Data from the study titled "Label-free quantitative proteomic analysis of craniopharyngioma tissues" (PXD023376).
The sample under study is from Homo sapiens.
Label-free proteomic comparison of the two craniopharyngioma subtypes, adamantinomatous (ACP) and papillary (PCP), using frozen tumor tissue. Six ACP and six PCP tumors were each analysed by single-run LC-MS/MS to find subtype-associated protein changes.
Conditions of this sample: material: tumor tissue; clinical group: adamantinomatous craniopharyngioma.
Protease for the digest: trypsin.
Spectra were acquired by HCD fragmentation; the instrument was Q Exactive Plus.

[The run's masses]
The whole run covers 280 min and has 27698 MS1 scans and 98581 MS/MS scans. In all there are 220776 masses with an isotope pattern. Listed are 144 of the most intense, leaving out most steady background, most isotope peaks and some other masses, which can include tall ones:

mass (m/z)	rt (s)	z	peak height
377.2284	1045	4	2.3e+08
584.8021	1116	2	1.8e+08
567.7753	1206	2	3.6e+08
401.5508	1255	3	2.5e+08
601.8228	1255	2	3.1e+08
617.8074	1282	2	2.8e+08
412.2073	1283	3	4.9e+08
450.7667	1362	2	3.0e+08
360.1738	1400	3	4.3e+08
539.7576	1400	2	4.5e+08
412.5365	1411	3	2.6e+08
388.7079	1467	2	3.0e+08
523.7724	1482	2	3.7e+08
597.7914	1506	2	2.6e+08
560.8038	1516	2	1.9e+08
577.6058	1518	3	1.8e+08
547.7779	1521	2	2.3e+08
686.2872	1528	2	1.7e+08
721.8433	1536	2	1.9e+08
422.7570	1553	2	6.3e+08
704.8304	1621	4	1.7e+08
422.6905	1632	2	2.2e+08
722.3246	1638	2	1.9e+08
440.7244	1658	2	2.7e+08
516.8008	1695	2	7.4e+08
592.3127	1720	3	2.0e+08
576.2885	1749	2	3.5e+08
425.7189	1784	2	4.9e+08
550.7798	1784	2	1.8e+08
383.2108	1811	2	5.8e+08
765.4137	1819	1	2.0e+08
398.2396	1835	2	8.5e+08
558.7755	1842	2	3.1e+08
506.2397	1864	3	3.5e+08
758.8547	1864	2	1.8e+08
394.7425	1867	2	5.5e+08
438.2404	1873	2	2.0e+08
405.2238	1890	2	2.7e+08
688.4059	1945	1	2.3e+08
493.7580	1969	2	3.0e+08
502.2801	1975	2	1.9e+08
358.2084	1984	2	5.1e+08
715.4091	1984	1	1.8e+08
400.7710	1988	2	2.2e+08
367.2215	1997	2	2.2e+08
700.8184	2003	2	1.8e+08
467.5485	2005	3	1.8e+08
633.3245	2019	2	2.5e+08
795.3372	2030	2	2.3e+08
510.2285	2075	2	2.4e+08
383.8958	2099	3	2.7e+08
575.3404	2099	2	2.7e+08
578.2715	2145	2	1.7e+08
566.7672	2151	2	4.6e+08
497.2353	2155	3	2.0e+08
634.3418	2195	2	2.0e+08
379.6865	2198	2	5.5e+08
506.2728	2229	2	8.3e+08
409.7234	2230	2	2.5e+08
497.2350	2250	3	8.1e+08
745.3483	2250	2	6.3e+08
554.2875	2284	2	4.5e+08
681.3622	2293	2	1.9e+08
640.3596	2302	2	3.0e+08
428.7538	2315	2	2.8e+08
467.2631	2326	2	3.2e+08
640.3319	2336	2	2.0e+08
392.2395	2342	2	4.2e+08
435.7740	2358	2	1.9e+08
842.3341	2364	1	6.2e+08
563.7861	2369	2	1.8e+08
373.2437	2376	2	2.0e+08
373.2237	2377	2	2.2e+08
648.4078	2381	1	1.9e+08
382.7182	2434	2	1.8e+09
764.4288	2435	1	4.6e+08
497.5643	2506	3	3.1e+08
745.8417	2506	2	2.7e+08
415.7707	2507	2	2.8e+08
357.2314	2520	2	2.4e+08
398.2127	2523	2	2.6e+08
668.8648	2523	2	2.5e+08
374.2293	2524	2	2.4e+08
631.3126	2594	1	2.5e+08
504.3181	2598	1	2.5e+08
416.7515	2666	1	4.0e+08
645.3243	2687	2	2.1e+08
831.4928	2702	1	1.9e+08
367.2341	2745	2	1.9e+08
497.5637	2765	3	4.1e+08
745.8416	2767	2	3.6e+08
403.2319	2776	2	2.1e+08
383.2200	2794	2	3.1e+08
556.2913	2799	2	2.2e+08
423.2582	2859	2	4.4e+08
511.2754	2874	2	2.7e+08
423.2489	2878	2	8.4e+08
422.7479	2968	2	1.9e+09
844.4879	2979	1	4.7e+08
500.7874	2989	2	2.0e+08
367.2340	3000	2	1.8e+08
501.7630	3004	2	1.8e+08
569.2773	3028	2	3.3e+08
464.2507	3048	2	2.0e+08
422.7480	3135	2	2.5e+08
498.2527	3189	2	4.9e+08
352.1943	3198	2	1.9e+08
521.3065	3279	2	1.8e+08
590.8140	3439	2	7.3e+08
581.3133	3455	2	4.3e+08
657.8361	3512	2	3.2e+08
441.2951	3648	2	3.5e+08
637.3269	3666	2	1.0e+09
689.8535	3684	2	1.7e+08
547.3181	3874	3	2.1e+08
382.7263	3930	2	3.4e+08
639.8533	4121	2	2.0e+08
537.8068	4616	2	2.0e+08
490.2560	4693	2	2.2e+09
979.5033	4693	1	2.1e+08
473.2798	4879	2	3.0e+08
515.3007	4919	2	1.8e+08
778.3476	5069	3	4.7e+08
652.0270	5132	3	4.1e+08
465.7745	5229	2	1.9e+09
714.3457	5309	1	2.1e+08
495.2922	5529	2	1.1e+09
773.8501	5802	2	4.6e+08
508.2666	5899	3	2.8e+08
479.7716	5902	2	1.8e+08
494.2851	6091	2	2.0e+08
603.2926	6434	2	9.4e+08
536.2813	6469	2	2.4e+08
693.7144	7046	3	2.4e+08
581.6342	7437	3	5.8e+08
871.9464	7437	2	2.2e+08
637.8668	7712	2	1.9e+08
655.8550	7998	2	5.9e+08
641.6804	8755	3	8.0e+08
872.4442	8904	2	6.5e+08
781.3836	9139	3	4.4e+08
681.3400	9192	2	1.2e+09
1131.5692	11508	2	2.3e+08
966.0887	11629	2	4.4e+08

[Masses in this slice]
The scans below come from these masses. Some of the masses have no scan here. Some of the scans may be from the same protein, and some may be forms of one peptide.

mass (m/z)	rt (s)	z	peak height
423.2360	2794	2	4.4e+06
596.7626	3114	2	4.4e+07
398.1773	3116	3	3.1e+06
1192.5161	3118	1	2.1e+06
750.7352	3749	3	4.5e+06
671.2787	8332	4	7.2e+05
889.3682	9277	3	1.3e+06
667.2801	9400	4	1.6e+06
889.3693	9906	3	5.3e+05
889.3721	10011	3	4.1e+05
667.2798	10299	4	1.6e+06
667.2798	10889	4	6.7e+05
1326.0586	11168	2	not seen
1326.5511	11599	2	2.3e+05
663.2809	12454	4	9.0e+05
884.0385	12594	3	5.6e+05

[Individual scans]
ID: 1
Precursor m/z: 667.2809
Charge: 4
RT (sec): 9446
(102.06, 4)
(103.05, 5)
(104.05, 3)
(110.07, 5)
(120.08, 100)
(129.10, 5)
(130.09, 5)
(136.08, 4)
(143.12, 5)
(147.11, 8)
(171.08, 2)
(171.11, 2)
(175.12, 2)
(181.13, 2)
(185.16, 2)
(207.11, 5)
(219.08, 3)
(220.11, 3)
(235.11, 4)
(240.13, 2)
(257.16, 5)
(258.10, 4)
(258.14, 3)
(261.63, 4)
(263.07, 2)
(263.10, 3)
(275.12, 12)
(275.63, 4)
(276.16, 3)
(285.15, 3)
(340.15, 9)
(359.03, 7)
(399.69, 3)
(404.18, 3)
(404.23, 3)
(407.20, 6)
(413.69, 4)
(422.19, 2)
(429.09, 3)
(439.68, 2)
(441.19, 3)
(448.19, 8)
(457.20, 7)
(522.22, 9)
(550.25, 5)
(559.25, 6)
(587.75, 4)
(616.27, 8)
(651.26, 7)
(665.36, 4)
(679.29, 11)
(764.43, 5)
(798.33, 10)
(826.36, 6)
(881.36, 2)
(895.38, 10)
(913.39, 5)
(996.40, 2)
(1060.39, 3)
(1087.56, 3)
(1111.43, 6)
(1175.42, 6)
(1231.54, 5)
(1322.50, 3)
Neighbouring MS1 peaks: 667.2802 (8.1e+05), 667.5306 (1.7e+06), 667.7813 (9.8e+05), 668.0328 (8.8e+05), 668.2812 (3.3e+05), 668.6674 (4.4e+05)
Interpretation: HHFQEFSFGGGLFDDM(ox)FEDMEK (confidence 0.99)
Protein: DnaJ homolog subfamily B member 9 (DNAJB9, Q9UBS3)
Matched peaks: 102.06 is imm. E, 104.05 is imm. M, 110.07 is imm. H, 120.08 is imm. F, 129.10 is y1-H2O, 130.09 is y1-NH3, 143.12 is internal GL-CO, 147.11 is y1, 171.11 is internal GL, 207.11 is internal FS-CO, 235.11 is internal FS, 258.14 is y2-H2O, 263.07 is internal DM(ox), 263.10 is internal FD, 275.12 is b2, 275.63 is b4^2, 276.16 is y2, 285.15 is internal GGGL, 340.15 is b5^2, 404.18 is b3-H2O, 407.20 is y3, 413.69 is b6^2, 422.19 is b3, 448.19 is b7-H2O^2, 457.20 is b7^2, 522.22 is y4, 550.25 is b4, 559.25 is b9^2, 587.75 is b10^2, 616.27 is b11^2, 651.26 is y5, 679.29 is b5, 798.33 is y6, 826.36 is b6, 895.38 is b7-H2O, 913.39 is b7, 996.40 is y8-CH4SO, 1060.39 is y8, 1111.43 is y9-CH4SO, 1175.42 is y9, 1231.54 is b11, 1322.50 is y10

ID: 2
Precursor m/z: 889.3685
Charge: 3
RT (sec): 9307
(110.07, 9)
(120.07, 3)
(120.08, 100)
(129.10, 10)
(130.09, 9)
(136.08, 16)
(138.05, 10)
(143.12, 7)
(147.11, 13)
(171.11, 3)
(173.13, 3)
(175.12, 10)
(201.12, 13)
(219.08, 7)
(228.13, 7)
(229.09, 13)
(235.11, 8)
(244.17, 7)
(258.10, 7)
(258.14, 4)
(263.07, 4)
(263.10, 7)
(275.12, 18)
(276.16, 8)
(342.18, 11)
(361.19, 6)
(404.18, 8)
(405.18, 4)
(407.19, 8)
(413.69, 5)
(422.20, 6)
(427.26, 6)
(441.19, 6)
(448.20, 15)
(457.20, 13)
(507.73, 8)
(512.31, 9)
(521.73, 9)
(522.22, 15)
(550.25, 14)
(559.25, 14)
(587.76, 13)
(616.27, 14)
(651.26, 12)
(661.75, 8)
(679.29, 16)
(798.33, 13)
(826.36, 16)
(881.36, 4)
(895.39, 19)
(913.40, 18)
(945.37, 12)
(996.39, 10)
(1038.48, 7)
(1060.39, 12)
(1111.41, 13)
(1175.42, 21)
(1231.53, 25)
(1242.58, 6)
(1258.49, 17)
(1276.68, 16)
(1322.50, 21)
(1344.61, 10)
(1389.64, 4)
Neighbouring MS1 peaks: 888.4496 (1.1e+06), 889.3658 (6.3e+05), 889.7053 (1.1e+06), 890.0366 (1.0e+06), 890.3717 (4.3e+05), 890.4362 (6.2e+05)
The same neutral mass as scan 1, in a different charge state, but 2 min earlier. The peaks in common include that scan's y2, y3, y4, y5, y6, y8, y9 and y10.
Interpretation: HHFQEFSFGGGLFDDM(ox)FEDMEK (confidence 0.99)
Protein: DnaJ homolog subfamily B member 9 (DNAJB9, Q9UBS3)
Matched peaks: 110.07 is imm. H, 120.08 is imm. F, 129.10 is y1-H2O, 130.09 is y1-NH3, 143.12 is internal GL-CO, 147.11 is y1, 171.11 is internal GL, 228.13 is internal GGL, 235.11 is internal FS, 258.14 is y2-H2O, 263.07 is internal DM(ox), 263.10 is internal FD, 275.12 is b2, 276.16 is y2, 404.18 is b3-H2O, 405.18 is b6-NH3^2, 407.19 is y3, 413.69 is b6^2, 422.20 is b3, 448.20 is b7-H2O^2, 457.20 is b7^2, 521.73 is b8-H2O^2, 522.22 is y4, 550.25 is b4, 559.25 is b9^2, 587.76 is b10^2, 616.27 is b11^2, 651.26 is y5, 661.75 is y10^2, 679.29 is b5, 798.33 is y6, 826.36 is b6, 895.39 is b7-H2O, 913.40 is b7, 945.37 is y7, 996.39 is y8-CH4SO, 1060.39 is y8, 1175.42 is y9, 1231.53 is b11, 1258.49 is y10-CH4SO, 1322.50 is y10, 1344.61 is b12

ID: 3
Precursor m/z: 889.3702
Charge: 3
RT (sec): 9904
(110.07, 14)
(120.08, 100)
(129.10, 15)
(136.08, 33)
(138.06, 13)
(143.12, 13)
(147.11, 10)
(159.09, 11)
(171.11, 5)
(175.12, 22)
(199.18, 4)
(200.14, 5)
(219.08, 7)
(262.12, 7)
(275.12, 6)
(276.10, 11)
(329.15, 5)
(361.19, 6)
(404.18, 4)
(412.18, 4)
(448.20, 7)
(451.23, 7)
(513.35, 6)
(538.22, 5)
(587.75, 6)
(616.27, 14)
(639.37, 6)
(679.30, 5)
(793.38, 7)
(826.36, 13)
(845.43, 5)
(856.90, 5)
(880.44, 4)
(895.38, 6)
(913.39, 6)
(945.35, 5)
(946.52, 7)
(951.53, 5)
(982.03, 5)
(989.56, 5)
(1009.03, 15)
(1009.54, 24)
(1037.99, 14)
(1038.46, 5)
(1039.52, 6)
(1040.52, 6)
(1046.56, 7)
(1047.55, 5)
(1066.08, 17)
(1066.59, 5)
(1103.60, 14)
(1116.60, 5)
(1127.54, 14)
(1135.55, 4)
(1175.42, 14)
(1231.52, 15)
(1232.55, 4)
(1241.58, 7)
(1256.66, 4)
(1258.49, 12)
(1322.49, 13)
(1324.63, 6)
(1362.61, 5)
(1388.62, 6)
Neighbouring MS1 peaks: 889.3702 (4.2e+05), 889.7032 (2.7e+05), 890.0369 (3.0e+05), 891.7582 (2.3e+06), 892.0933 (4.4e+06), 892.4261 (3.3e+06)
Same precursor as scan 2, but 10 min later. A modification may sit on another residue here, which would move the fragments between the two sites. Shared peaks include that scan's b6, b7, b10^2, b11, b11^2, y1, y9 and y10.
Interpretation: HHFQEFSFGGGLFDDMFEDM(ox)EK (confidence 0.95)
Protein: DnaJ homolog subfamily B member 9 (DNAJB9, Q9UBS3)
Matched peaks: 110.07 is imm. H, 120.08 is imm. F, 129.10 is y1-H2O, 147.11 is y1, 262.12 is internal FGG, 275.12 is b2, 404.18 is b3-H2O, 448.20 is b7-H2O^2, 538.22 is y4, 587.75 is b10^2, 616.27 is b11^2, 679.30 is b5, 826.36 is b6, 895.38 is b7-H2O, 913.39 is b7, 1175.42 is y9, 1231.52 is b11, 1258.49 is y10-CH4SO, 1322.49 is y10

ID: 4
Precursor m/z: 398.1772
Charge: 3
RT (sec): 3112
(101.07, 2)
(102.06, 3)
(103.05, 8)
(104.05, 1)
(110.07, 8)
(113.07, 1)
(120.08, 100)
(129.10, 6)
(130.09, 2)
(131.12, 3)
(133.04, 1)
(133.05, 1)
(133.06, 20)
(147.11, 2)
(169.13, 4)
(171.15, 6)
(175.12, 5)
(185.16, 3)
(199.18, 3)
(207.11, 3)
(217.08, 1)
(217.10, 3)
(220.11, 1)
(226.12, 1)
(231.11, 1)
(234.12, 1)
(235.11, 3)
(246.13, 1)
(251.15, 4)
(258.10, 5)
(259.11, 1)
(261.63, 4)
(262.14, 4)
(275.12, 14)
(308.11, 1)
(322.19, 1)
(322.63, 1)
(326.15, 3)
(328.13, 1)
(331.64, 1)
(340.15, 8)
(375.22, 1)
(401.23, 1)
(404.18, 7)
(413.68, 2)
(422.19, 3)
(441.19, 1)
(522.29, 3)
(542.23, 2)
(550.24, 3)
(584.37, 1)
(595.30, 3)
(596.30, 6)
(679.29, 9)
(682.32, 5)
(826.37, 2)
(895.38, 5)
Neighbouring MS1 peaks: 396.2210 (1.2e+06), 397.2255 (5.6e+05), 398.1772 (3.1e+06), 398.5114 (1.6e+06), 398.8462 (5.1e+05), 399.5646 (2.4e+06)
Compared with scan 2, the neutral mass is about 1473.57 Da lighter. Recurring here: scan 2's b2, b3, b5, b6 and b6^2.
Interpretation: HHFQEFSFGG (confidence 0.99)
Protein: DnaJ homolog subfamily B member 9 (DNAJB9, Q9UBS3)
Matched peaks: 101.07 is imm. Q, 102.06 is imm. E, 110.07 is imm. H, 120.08 is imm. F, 133.06 is y2, 207.11 is internal FS-CO, 217.10 is internal FS-H2O, 235.11 is internal FS, 275.12 is b2, 331.64 is b5-NH3^2, 340.15 is b5^2, 404.18 is b3-H2O, 413.68 is b6^2, 422.19 is b3, 542.23 is internal HFQE, 679.29 is b5, 826.37 is b6, 895.38 is b7-H2O

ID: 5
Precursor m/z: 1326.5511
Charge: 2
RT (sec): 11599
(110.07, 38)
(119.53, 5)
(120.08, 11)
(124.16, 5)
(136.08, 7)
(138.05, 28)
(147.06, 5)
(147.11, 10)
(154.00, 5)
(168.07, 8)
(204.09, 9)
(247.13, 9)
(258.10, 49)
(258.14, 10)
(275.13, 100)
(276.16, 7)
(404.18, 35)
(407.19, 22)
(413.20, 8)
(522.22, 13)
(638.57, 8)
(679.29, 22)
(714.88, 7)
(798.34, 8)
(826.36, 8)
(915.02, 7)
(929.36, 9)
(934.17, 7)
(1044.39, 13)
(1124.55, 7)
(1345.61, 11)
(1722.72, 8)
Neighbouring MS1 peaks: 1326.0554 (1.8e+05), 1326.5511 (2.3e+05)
Interpretation: HHFQEFSFGGGLFDDMFEDMEK at M+2 (confidence 0.75) / HHFQ(deam)EFSFGGGLFDDMFEDMEK at M+1 (confidence 0.10)
Protein: DnaJ homolog subfamily B member 9 (DNAJB9, Q9UBS3)
Matched peaks, taking the likeliest candidate: 110.07 is imm. H, 120.08 is imm. F, 147.11 is y1, 247.13 is a2, 258.14 is y2-H2O, 275.13 is b2, 276.16 is y2, 404.18 is b3-H2O, 407.19 is y3, 413.20 is internal HFQ, 522.22 is y4, 679.29 is b5, 798.34 is y6, 826.36 is b6, 929.36 is y7, 1044.39 is y8

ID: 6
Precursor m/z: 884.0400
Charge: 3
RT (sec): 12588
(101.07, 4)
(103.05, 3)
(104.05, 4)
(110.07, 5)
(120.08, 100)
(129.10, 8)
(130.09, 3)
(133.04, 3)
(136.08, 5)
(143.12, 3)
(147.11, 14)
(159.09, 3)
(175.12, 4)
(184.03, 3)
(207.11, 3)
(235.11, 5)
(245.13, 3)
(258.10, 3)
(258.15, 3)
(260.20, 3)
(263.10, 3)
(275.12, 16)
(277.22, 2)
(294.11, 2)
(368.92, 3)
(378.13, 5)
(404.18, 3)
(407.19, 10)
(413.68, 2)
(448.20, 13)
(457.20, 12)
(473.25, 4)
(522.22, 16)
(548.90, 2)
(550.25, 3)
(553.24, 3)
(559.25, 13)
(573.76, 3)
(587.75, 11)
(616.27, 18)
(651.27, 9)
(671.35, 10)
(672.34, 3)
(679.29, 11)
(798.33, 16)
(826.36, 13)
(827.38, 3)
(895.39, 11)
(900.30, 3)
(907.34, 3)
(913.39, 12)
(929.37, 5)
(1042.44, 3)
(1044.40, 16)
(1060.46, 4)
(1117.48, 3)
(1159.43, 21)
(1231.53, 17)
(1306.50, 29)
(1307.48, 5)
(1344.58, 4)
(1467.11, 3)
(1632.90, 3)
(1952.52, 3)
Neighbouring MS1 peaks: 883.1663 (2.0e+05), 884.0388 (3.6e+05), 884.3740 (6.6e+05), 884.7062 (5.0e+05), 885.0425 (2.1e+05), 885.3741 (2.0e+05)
Against scan 2, this peptide measures about 15.99 Da lighter. Recurring here: that scan's b10^2, b11, b11^2, y1, y3, y4, y5 and y6. Moved by the same mass: that scan's y7 to 929.37, y8 to 1044.40, y9 to 1159.43, y10 to 1306.50.
Interpretation: HHFQEFSFGGGLFDDMFEDMEK (confidence 0.99)
Protein: DnaJ homolog subfamily B member 9 (DNAJB9, Q9UBS3)
Matched peaks: 101.07 is imm. Q, 104.05 is imm. M, 110.07 is imm. H, 120.08 is imm. F, 129.10 is y1-H2O, 130.09 is y1-NH3, 147.11 is y1, 207.11 is internal FS-CO, 235.11 is internal FS, 258.15 is y2-H2O, 263.10 is internal FD, 275.12 is b2, 378.13 is internal FDD, 404.18 is b3-H2O, 407.19 is y3, 413.68 is b6^2, 448.20 is b7-H2O^2, 457.20 is b7^2, 522.22 is y4, 550.25 is b4, 559.25 is b9^2, 587.75 is b10^2, 616.27 is b11^2, 651.27 is y5, 679.29 is b5, 798.33 is y6, 826.36 is b6, 895.39 is b7-H2O, 913.39 is b7, 929.37 is y7, 1042.44 is b8-H2O, 1044.40 is y8, 1060.46 is b8, 1117.48 is b9, 1159.43 is y9, 1231.53 is b11, 1306.50 is y10

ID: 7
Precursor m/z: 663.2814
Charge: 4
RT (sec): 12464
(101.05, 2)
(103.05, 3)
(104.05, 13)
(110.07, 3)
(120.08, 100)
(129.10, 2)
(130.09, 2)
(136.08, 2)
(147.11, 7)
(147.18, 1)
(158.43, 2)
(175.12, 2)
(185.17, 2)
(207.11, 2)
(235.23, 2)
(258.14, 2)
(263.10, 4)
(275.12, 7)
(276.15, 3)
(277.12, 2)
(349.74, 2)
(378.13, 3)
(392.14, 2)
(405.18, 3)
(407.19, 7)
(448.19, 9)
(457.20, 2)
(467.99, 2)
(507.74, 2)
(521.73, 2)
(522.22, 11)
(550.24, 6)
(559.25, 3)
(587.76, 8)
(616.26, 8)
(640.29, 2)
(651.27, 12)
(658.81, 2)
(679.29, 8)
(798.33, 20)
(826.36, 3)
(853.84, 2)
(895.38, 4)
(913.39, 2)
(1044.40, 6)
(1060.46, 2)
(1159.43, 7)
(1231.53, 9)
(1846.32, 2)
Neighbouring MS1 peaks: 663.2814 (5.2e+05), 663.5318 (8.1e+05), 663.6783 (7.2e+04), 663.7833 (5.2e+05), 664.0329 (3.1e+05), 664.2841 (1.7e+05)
Same neutral mass as scan 6, at another charge, but 2 min earlier. Recurring here: scan 6's b11^2, y1, y3, y4, y5, y6, y8 and y9.
Interpretation: HHFQEFSFGGGLFDDMFEDMEK (confidence 0.99)
Protein: DnaJ homolog subfamily B member 9 (DNAJB9, Q9UBS3)
Matched peaks: 104.05 is imm. M, 110.07 is imm. H, 120.08 is imm. F, 129.10 is y1-H2O, 130.09 is y1-NH3, 147.11 is y1, 258.14 is y2-H2O, 263.10 is internal FD, 275.12 is b2, 276.15 is y2, 277.12 is internal EF, 378.13 is internal FDD, 392.14 is internal FED, 405.18 is internal FQE, 407.19 is y3, 448.19 is b7-H2O^2, 457.20 is b7^2, 521.73 is b8-H2O^2, 522.22 is y4, 550.24 is b4, 559.25 is b9^2, 587.76 is b10^2, 616.26 is b11^2, 651.27 is y5, 679.29 is b5, 798.33 is y6, 826.36 is b6, 895.38 is b7-H2O, 913.39 is b7, 1044.40 is y8, 1060.46 is b8, 1159.43 is y9, 1231.53 is b11

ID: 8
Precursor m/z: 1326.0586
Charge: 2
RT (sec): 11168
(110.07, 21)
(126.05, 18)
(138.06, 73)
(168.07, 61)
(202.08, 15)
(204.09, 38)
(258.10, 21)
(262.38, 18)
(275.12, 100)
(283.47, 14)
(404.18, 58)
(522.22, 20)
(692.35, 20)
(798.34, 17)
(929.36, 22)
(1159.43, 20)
Interpretation: HHFQEFSFGGGLFDDMFEDMEK at M+1 (confidence 0.60)
Protein: DnaJ homolog subfamily B member 9 (DNAJB9, Q9UBS3), if the peptide is right
Matched peaks: 110.07 is imm. H, 275.12 is b2, 404.18 is b3-H2O, 522.22 is y4, 798.34 is y6, 929.36 is y7, 1159.43 is y9

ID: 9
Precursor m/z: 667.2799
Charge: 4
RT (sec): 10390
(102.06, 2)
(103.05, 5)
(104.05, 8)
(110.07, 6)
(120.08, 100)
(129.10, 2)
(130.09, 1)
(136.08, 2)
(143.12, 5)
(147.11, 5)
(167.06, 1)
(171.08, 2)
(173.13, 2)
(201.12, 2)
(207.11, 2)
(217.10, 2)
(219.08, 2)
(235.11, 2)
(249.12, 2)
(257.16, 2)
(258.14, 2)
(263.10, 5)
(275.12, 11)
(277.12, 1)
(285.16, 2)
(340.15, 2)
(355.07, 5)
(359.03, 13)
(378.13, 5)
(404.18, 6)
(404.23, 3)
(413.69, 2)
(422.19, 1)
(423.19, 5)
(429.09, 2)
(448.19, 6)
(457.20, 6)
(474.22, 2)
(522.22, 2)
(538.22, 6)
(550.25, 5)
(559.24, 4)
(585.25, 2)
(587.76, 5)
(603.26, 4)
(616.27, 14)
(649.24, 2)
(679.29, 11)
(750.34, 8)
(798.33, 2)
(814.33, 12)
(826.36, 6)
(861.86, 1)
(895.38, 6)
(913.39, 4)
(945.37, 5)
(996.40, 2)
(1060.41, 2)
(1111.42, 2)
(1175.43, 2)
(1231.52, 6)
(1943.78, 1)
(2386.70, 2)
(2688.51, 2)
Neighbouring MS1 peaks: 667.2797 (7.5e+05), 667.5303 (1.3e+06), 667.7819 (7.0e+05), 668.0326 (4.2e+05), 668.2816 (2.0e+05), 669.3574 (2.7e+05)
Same neutral mass as scan 3, in a different charge state, but 8 min later. The peaks in common include scan 3's b6, b7, b10^2, b11, b11^2, y1, y4 and y9.
Interpretation: HHFQEFSFGGGLFDDMFEDM(ox)EK (confidence 0.99)
Protein: DnaJ homolog subfamily B member 9 (DNAJB9, Q9UBS3)
Matched peaks: 102.06 is imm. E, 104.05 is imm. M, 110.07 is imm. H, 120.08 is imm. F, 129.10 is y1-H2O, 130.09 is y1-NH3, 147.11 is y1, 207.11 is internal FS-CO, 217.10 is internal FS-H2O, 235.11 is internal FS, 249.12 is internal EF-CO, 258.14 is y2-H2O, 263.10 is internal FD, 275.12 is b2, 277.12 is internal EF, 285.16 is internal GGGL, 340.15 is b5^2, 378.13 is internal FDD, 404.18 is b3-H2O, 413.69 is b6^2, 422.19 is b3, 423.19 is y3, 448.19 is b7-H2O^2, 457.20 is b7^2, 474.22 is y4-CH4SO, 522.22 is b8-NH3^2, 538.22 is y4, 550.25 is b4, 559.24 is b9^2, 587.76 is b10^2, 603.26 is y5-CH4SO, 616.27 is b11^2, 649.24 is y5-H2O, 679.29 is b5, 814.33 is y6, 826.36 is b6, 895.38 is b7-H2O, 913.39 is b7, 945.37 is y7, 996.40 is y8-CH4SO, 1060.41 is y8, 1111.42 is y9-CH4SO, 1175.43 is y9, 1231.52 is b11

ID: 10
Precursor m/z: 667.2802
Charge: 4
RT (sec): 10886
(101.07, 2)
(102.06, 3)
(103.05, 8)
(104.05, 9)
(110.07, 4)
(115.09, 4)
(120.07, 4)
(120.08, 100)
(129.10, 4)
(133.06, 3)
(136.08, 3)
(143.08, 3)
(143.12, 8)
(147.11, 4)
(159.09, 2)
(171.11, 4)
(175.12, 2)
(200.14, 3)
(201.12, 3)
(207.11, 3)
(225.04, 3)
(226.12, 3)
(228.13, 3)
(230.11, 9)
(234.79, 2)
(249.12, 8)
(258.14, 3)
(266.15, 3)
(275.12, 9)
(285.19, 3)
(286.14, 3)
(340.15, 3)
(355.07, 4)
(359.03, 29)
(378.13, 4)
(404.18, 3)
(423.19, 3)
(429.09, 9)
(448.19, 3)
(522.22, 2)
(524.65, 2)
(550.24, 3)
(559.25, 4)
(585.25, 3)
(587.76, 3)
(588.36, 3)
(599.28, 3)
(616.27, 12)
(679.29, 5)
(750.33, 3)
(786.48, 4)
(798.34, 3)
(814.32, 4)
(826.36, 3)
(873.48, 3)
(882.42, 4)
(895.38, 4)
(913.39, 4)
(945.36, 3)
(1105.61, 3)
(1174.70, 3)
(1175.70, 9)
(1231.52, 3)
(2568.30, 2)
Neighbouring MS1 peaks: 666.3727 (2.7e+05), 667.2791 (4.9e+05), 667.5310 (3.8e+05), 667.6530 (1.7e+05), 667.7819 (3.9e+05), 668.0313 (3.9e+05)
The same precursor as scan 9, but 8 min later. Shared peaks include that scan's b9^2, b10^2, b11, b11^2, y1, y3, y6 and y7.
Interpretation: HHFQEFSFGGGLFDDMFEDM(ox)EK (confidence 0.80) / HHFQEFSFGGGLFDDM(ox)FEDMEK (confidence 0.15)
Protein: DnaJ homolog subfamily B member 9 (DNAJB9, Q9UBS3)
Matched peaks, taking the likeliest candidate: 101.07 is imm. Q, 102.06 is imm. E, 104.05 is imm. M, 110.07 is imm. H, 120.08 is imm. F, 129.10 is y1-H2O, 143.12 is internal GL-CO, 147.11 is y1, 171.11 is internal GL, 228.13 is internal GGL, 258.14 is y2-H2O, 275.12 is b2, 340.15 is b5^2, 378.13 is internal FDD, 404.18 is b3-H2O, 423.19 is y3, 448.19 is b7-H2O^2, 522.22 is b8-NH3^2, 550.24 is b4, 559.25 is b9^2, 587.76 is b10^2, 616.27 is b11^2, 679.29 is b5, 750.33 is y6-CH4SO, 814.32 is y6, 826.36 is b6, 895.38 is b7-H2O, 913.39 is b7, 945.36 is y7, 1231.52 is b11

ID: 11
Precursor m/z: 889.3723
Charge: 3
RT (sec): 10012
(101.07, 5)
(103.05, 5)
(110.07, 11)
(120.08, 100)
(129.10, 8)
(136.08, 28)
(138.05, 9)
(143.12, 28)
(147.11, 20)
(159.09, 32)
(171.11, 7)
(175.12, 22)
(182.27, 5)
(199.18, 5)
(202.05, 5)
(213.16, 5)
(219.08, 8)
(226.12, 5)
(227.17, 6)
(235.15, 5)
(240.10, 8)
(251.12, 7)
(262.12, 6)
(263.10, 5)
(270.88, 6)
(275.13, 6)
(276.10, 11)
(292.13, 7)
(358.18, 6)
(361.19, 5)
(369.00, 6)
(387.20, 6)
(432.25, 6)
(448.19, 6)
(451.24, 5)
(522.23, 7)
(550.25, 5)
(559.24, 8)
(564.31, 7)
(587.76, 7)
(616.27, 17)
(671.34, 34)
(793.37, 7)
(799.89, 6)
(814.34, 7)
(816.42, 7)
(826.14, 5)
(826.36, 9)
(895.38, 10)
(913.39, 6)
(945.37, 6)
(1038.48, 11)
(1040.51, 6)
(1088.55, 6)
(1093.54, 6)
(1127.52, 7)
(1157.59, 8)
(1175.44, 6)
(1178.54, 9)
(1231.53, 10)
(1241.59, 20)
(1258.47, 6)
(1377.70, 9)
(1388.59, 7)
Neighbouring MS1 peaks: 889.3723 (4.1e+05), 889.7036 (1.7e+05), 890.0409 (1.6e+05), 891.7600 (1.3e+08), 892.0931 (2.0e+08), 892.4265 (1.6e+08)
The same neutral mass as scan 1, at another charge, but 9 min later. Recurring here: scan 1's b7, b9^2, b10^2, b11, b11^2, y1, y4 and y9.
Interpretation: HHFQEFSFGGGLFDDM(ox)FEDMEK (confidence 0.50) / HHFQEFSFGGGLFDDMFEDM(ox)EK (confidence 0.45)
Protein: DnaJ homolog subfamily B member 9 (DNAJB9, Q9UBS3)
Matched peaks, taking the likeliest candidate: 101.07 is imm. Q, 110.07 is imm. H, 120.08 is imm. F, 129.10 is y1-H2O, 147.11 is y1, 262.12 is internal FGG, 275.13 is b2, 292.13 is internal SFG, 448.19 is b7-H2O^2, 522.23 is y4, 550.25 is b4, 559.24 is b9^2, 587.76 is b10^2, 616.27 is b11^2, 826.36 is b6, 895.38 is b7-H2O, 913.39 is b7, 945.37 is y7, 1175.44 is y9, 1231.53 is b11

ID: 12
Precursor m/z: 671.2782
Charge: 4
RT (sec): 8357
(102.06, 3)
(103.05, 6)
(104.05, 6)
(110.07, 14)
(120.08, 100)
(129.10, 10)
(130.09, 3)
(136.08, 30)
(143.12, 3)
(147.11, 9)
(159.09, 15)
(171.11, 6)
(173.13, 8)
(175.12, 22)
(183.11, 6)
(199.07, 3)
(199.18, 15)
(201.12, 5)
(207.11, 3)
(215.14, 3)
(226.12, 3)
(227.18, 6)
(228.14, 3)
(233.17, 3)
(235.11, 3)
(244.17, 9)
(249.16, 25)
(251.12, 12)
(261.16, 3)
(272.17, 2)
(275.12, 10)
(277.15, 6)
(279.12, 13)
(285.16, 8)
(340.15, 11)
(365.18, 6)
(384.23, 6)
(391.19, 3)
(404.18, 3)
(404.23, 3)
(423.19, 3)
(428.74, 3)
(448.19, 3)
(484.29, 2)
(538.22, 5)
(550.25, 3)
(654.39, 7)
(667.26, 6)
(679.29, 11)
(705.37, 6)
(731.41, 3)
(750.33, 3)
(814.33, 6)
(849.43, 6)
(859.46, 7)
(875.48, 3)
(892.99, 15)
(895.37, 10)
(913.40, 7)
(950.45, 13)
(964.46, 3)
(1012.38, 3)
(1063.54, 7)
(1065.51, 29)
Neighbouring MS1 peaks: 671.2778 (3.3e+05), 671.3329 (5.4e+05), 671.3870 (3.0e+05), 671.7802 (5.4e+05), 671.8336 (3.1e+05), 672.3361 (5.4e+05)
Relative to scan 1, this peptide measures about 15.99 Da heavier. Recurring here: that scan's b2, b4, b5, b5^2, b7 and y1. Shifted by that mass: that scan's y3 to 423.19, y4 to 538.22, y5 to 667.26, y6 to 814.33.
Interpretation: HHFQEFSFGGGLFDDM(ox)FEDM(ox)EK (confidence 0.90)
Protein: DnaJ homolog subfamily B member 9 (DNAJB9, Q9UBS3)
Matched peaks: 102.06 is imm. E, 104.05 is imm. M, 110.07 is imm. H, 120.08 is imm. F, 129.10 is y1-H2O, 130.09 is y1-NH3, 147.11 is y1, 228.14 is internal GGL, 275.12 is b2, 285.16 is internal GGGL, 340.15 is b5^2, 404.18 is b3-H2O, 423.19 is y3, 448.19 is b7-H2O^2, 538.22 is y4, 550.25 is b4, 667.26 is y5, 679.29 is b5, 750.33 is y6-CH4SO, 814.33 is y6, 895.37 is b7-H2O, 913.40 is b7

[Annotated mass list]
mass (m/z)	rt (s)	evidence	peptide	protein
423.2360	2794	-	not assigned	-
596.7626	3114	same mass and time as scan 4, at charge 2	HHFQEFSFGG	DNAJB9
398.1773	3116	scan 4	HHFQEFSFGG	DNAJB9
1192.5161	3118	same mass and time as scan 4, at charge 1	HHFQEFSFGG	DNAJB9
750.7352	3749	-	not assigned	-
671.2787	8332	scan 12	HHFQEFSFGGGLFDDM(ox)FEDM(ox)EK	DNAJB9
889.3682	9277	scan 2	HHFQEFSFGGGLFDDM(ox)FEDMEK	DNAJB9
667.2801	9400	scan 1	HHFQEFSFGGGLFDDM(ox)FEDMEK	DNAJB9
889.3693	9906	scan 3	HHFQEFSFGGGLFDDMFEDM(ox)EK	DNAJB9
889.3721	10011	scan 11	HHFQEFSFGGGLFDDM(ox)FEDMEK (site uncertain)	DNAJB9
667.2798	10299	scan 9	HHFQEFSFGGGLFDDMFEDM(ox)EK	DNAJB9
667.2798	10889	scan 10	HHFQEFSFGGGLFDDMFEDM(ox)EK (site uncertain)	DNAJB9
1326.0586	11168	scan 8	HHFQEFSFGGGLFDDMFEDMEK at M+1 (uncertain)	DNAJB9, if the peptide is right
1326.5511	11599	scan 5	HHFQEFSFGGGLFDDMFEDMEK at M+2 (uncertain)	DNAJB9
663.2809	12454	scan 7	HHFQEFSFGGGLFDDMFEDMEK	DNAJB9
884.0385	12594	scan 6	HHFQEFSFGGGLFDDMFEDMEK	DNAJB9

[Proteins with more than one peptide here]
- Scans 1, 2, 3, 4, 5, 6, 7, 9, 10, 11 and 12: 2 peptides of DnaJ homolog subfamily B member 9 (DNAJB9, Q9UBS3). These scans cover residues 154-175 of its 223 residues. Scan 8 may belong here too.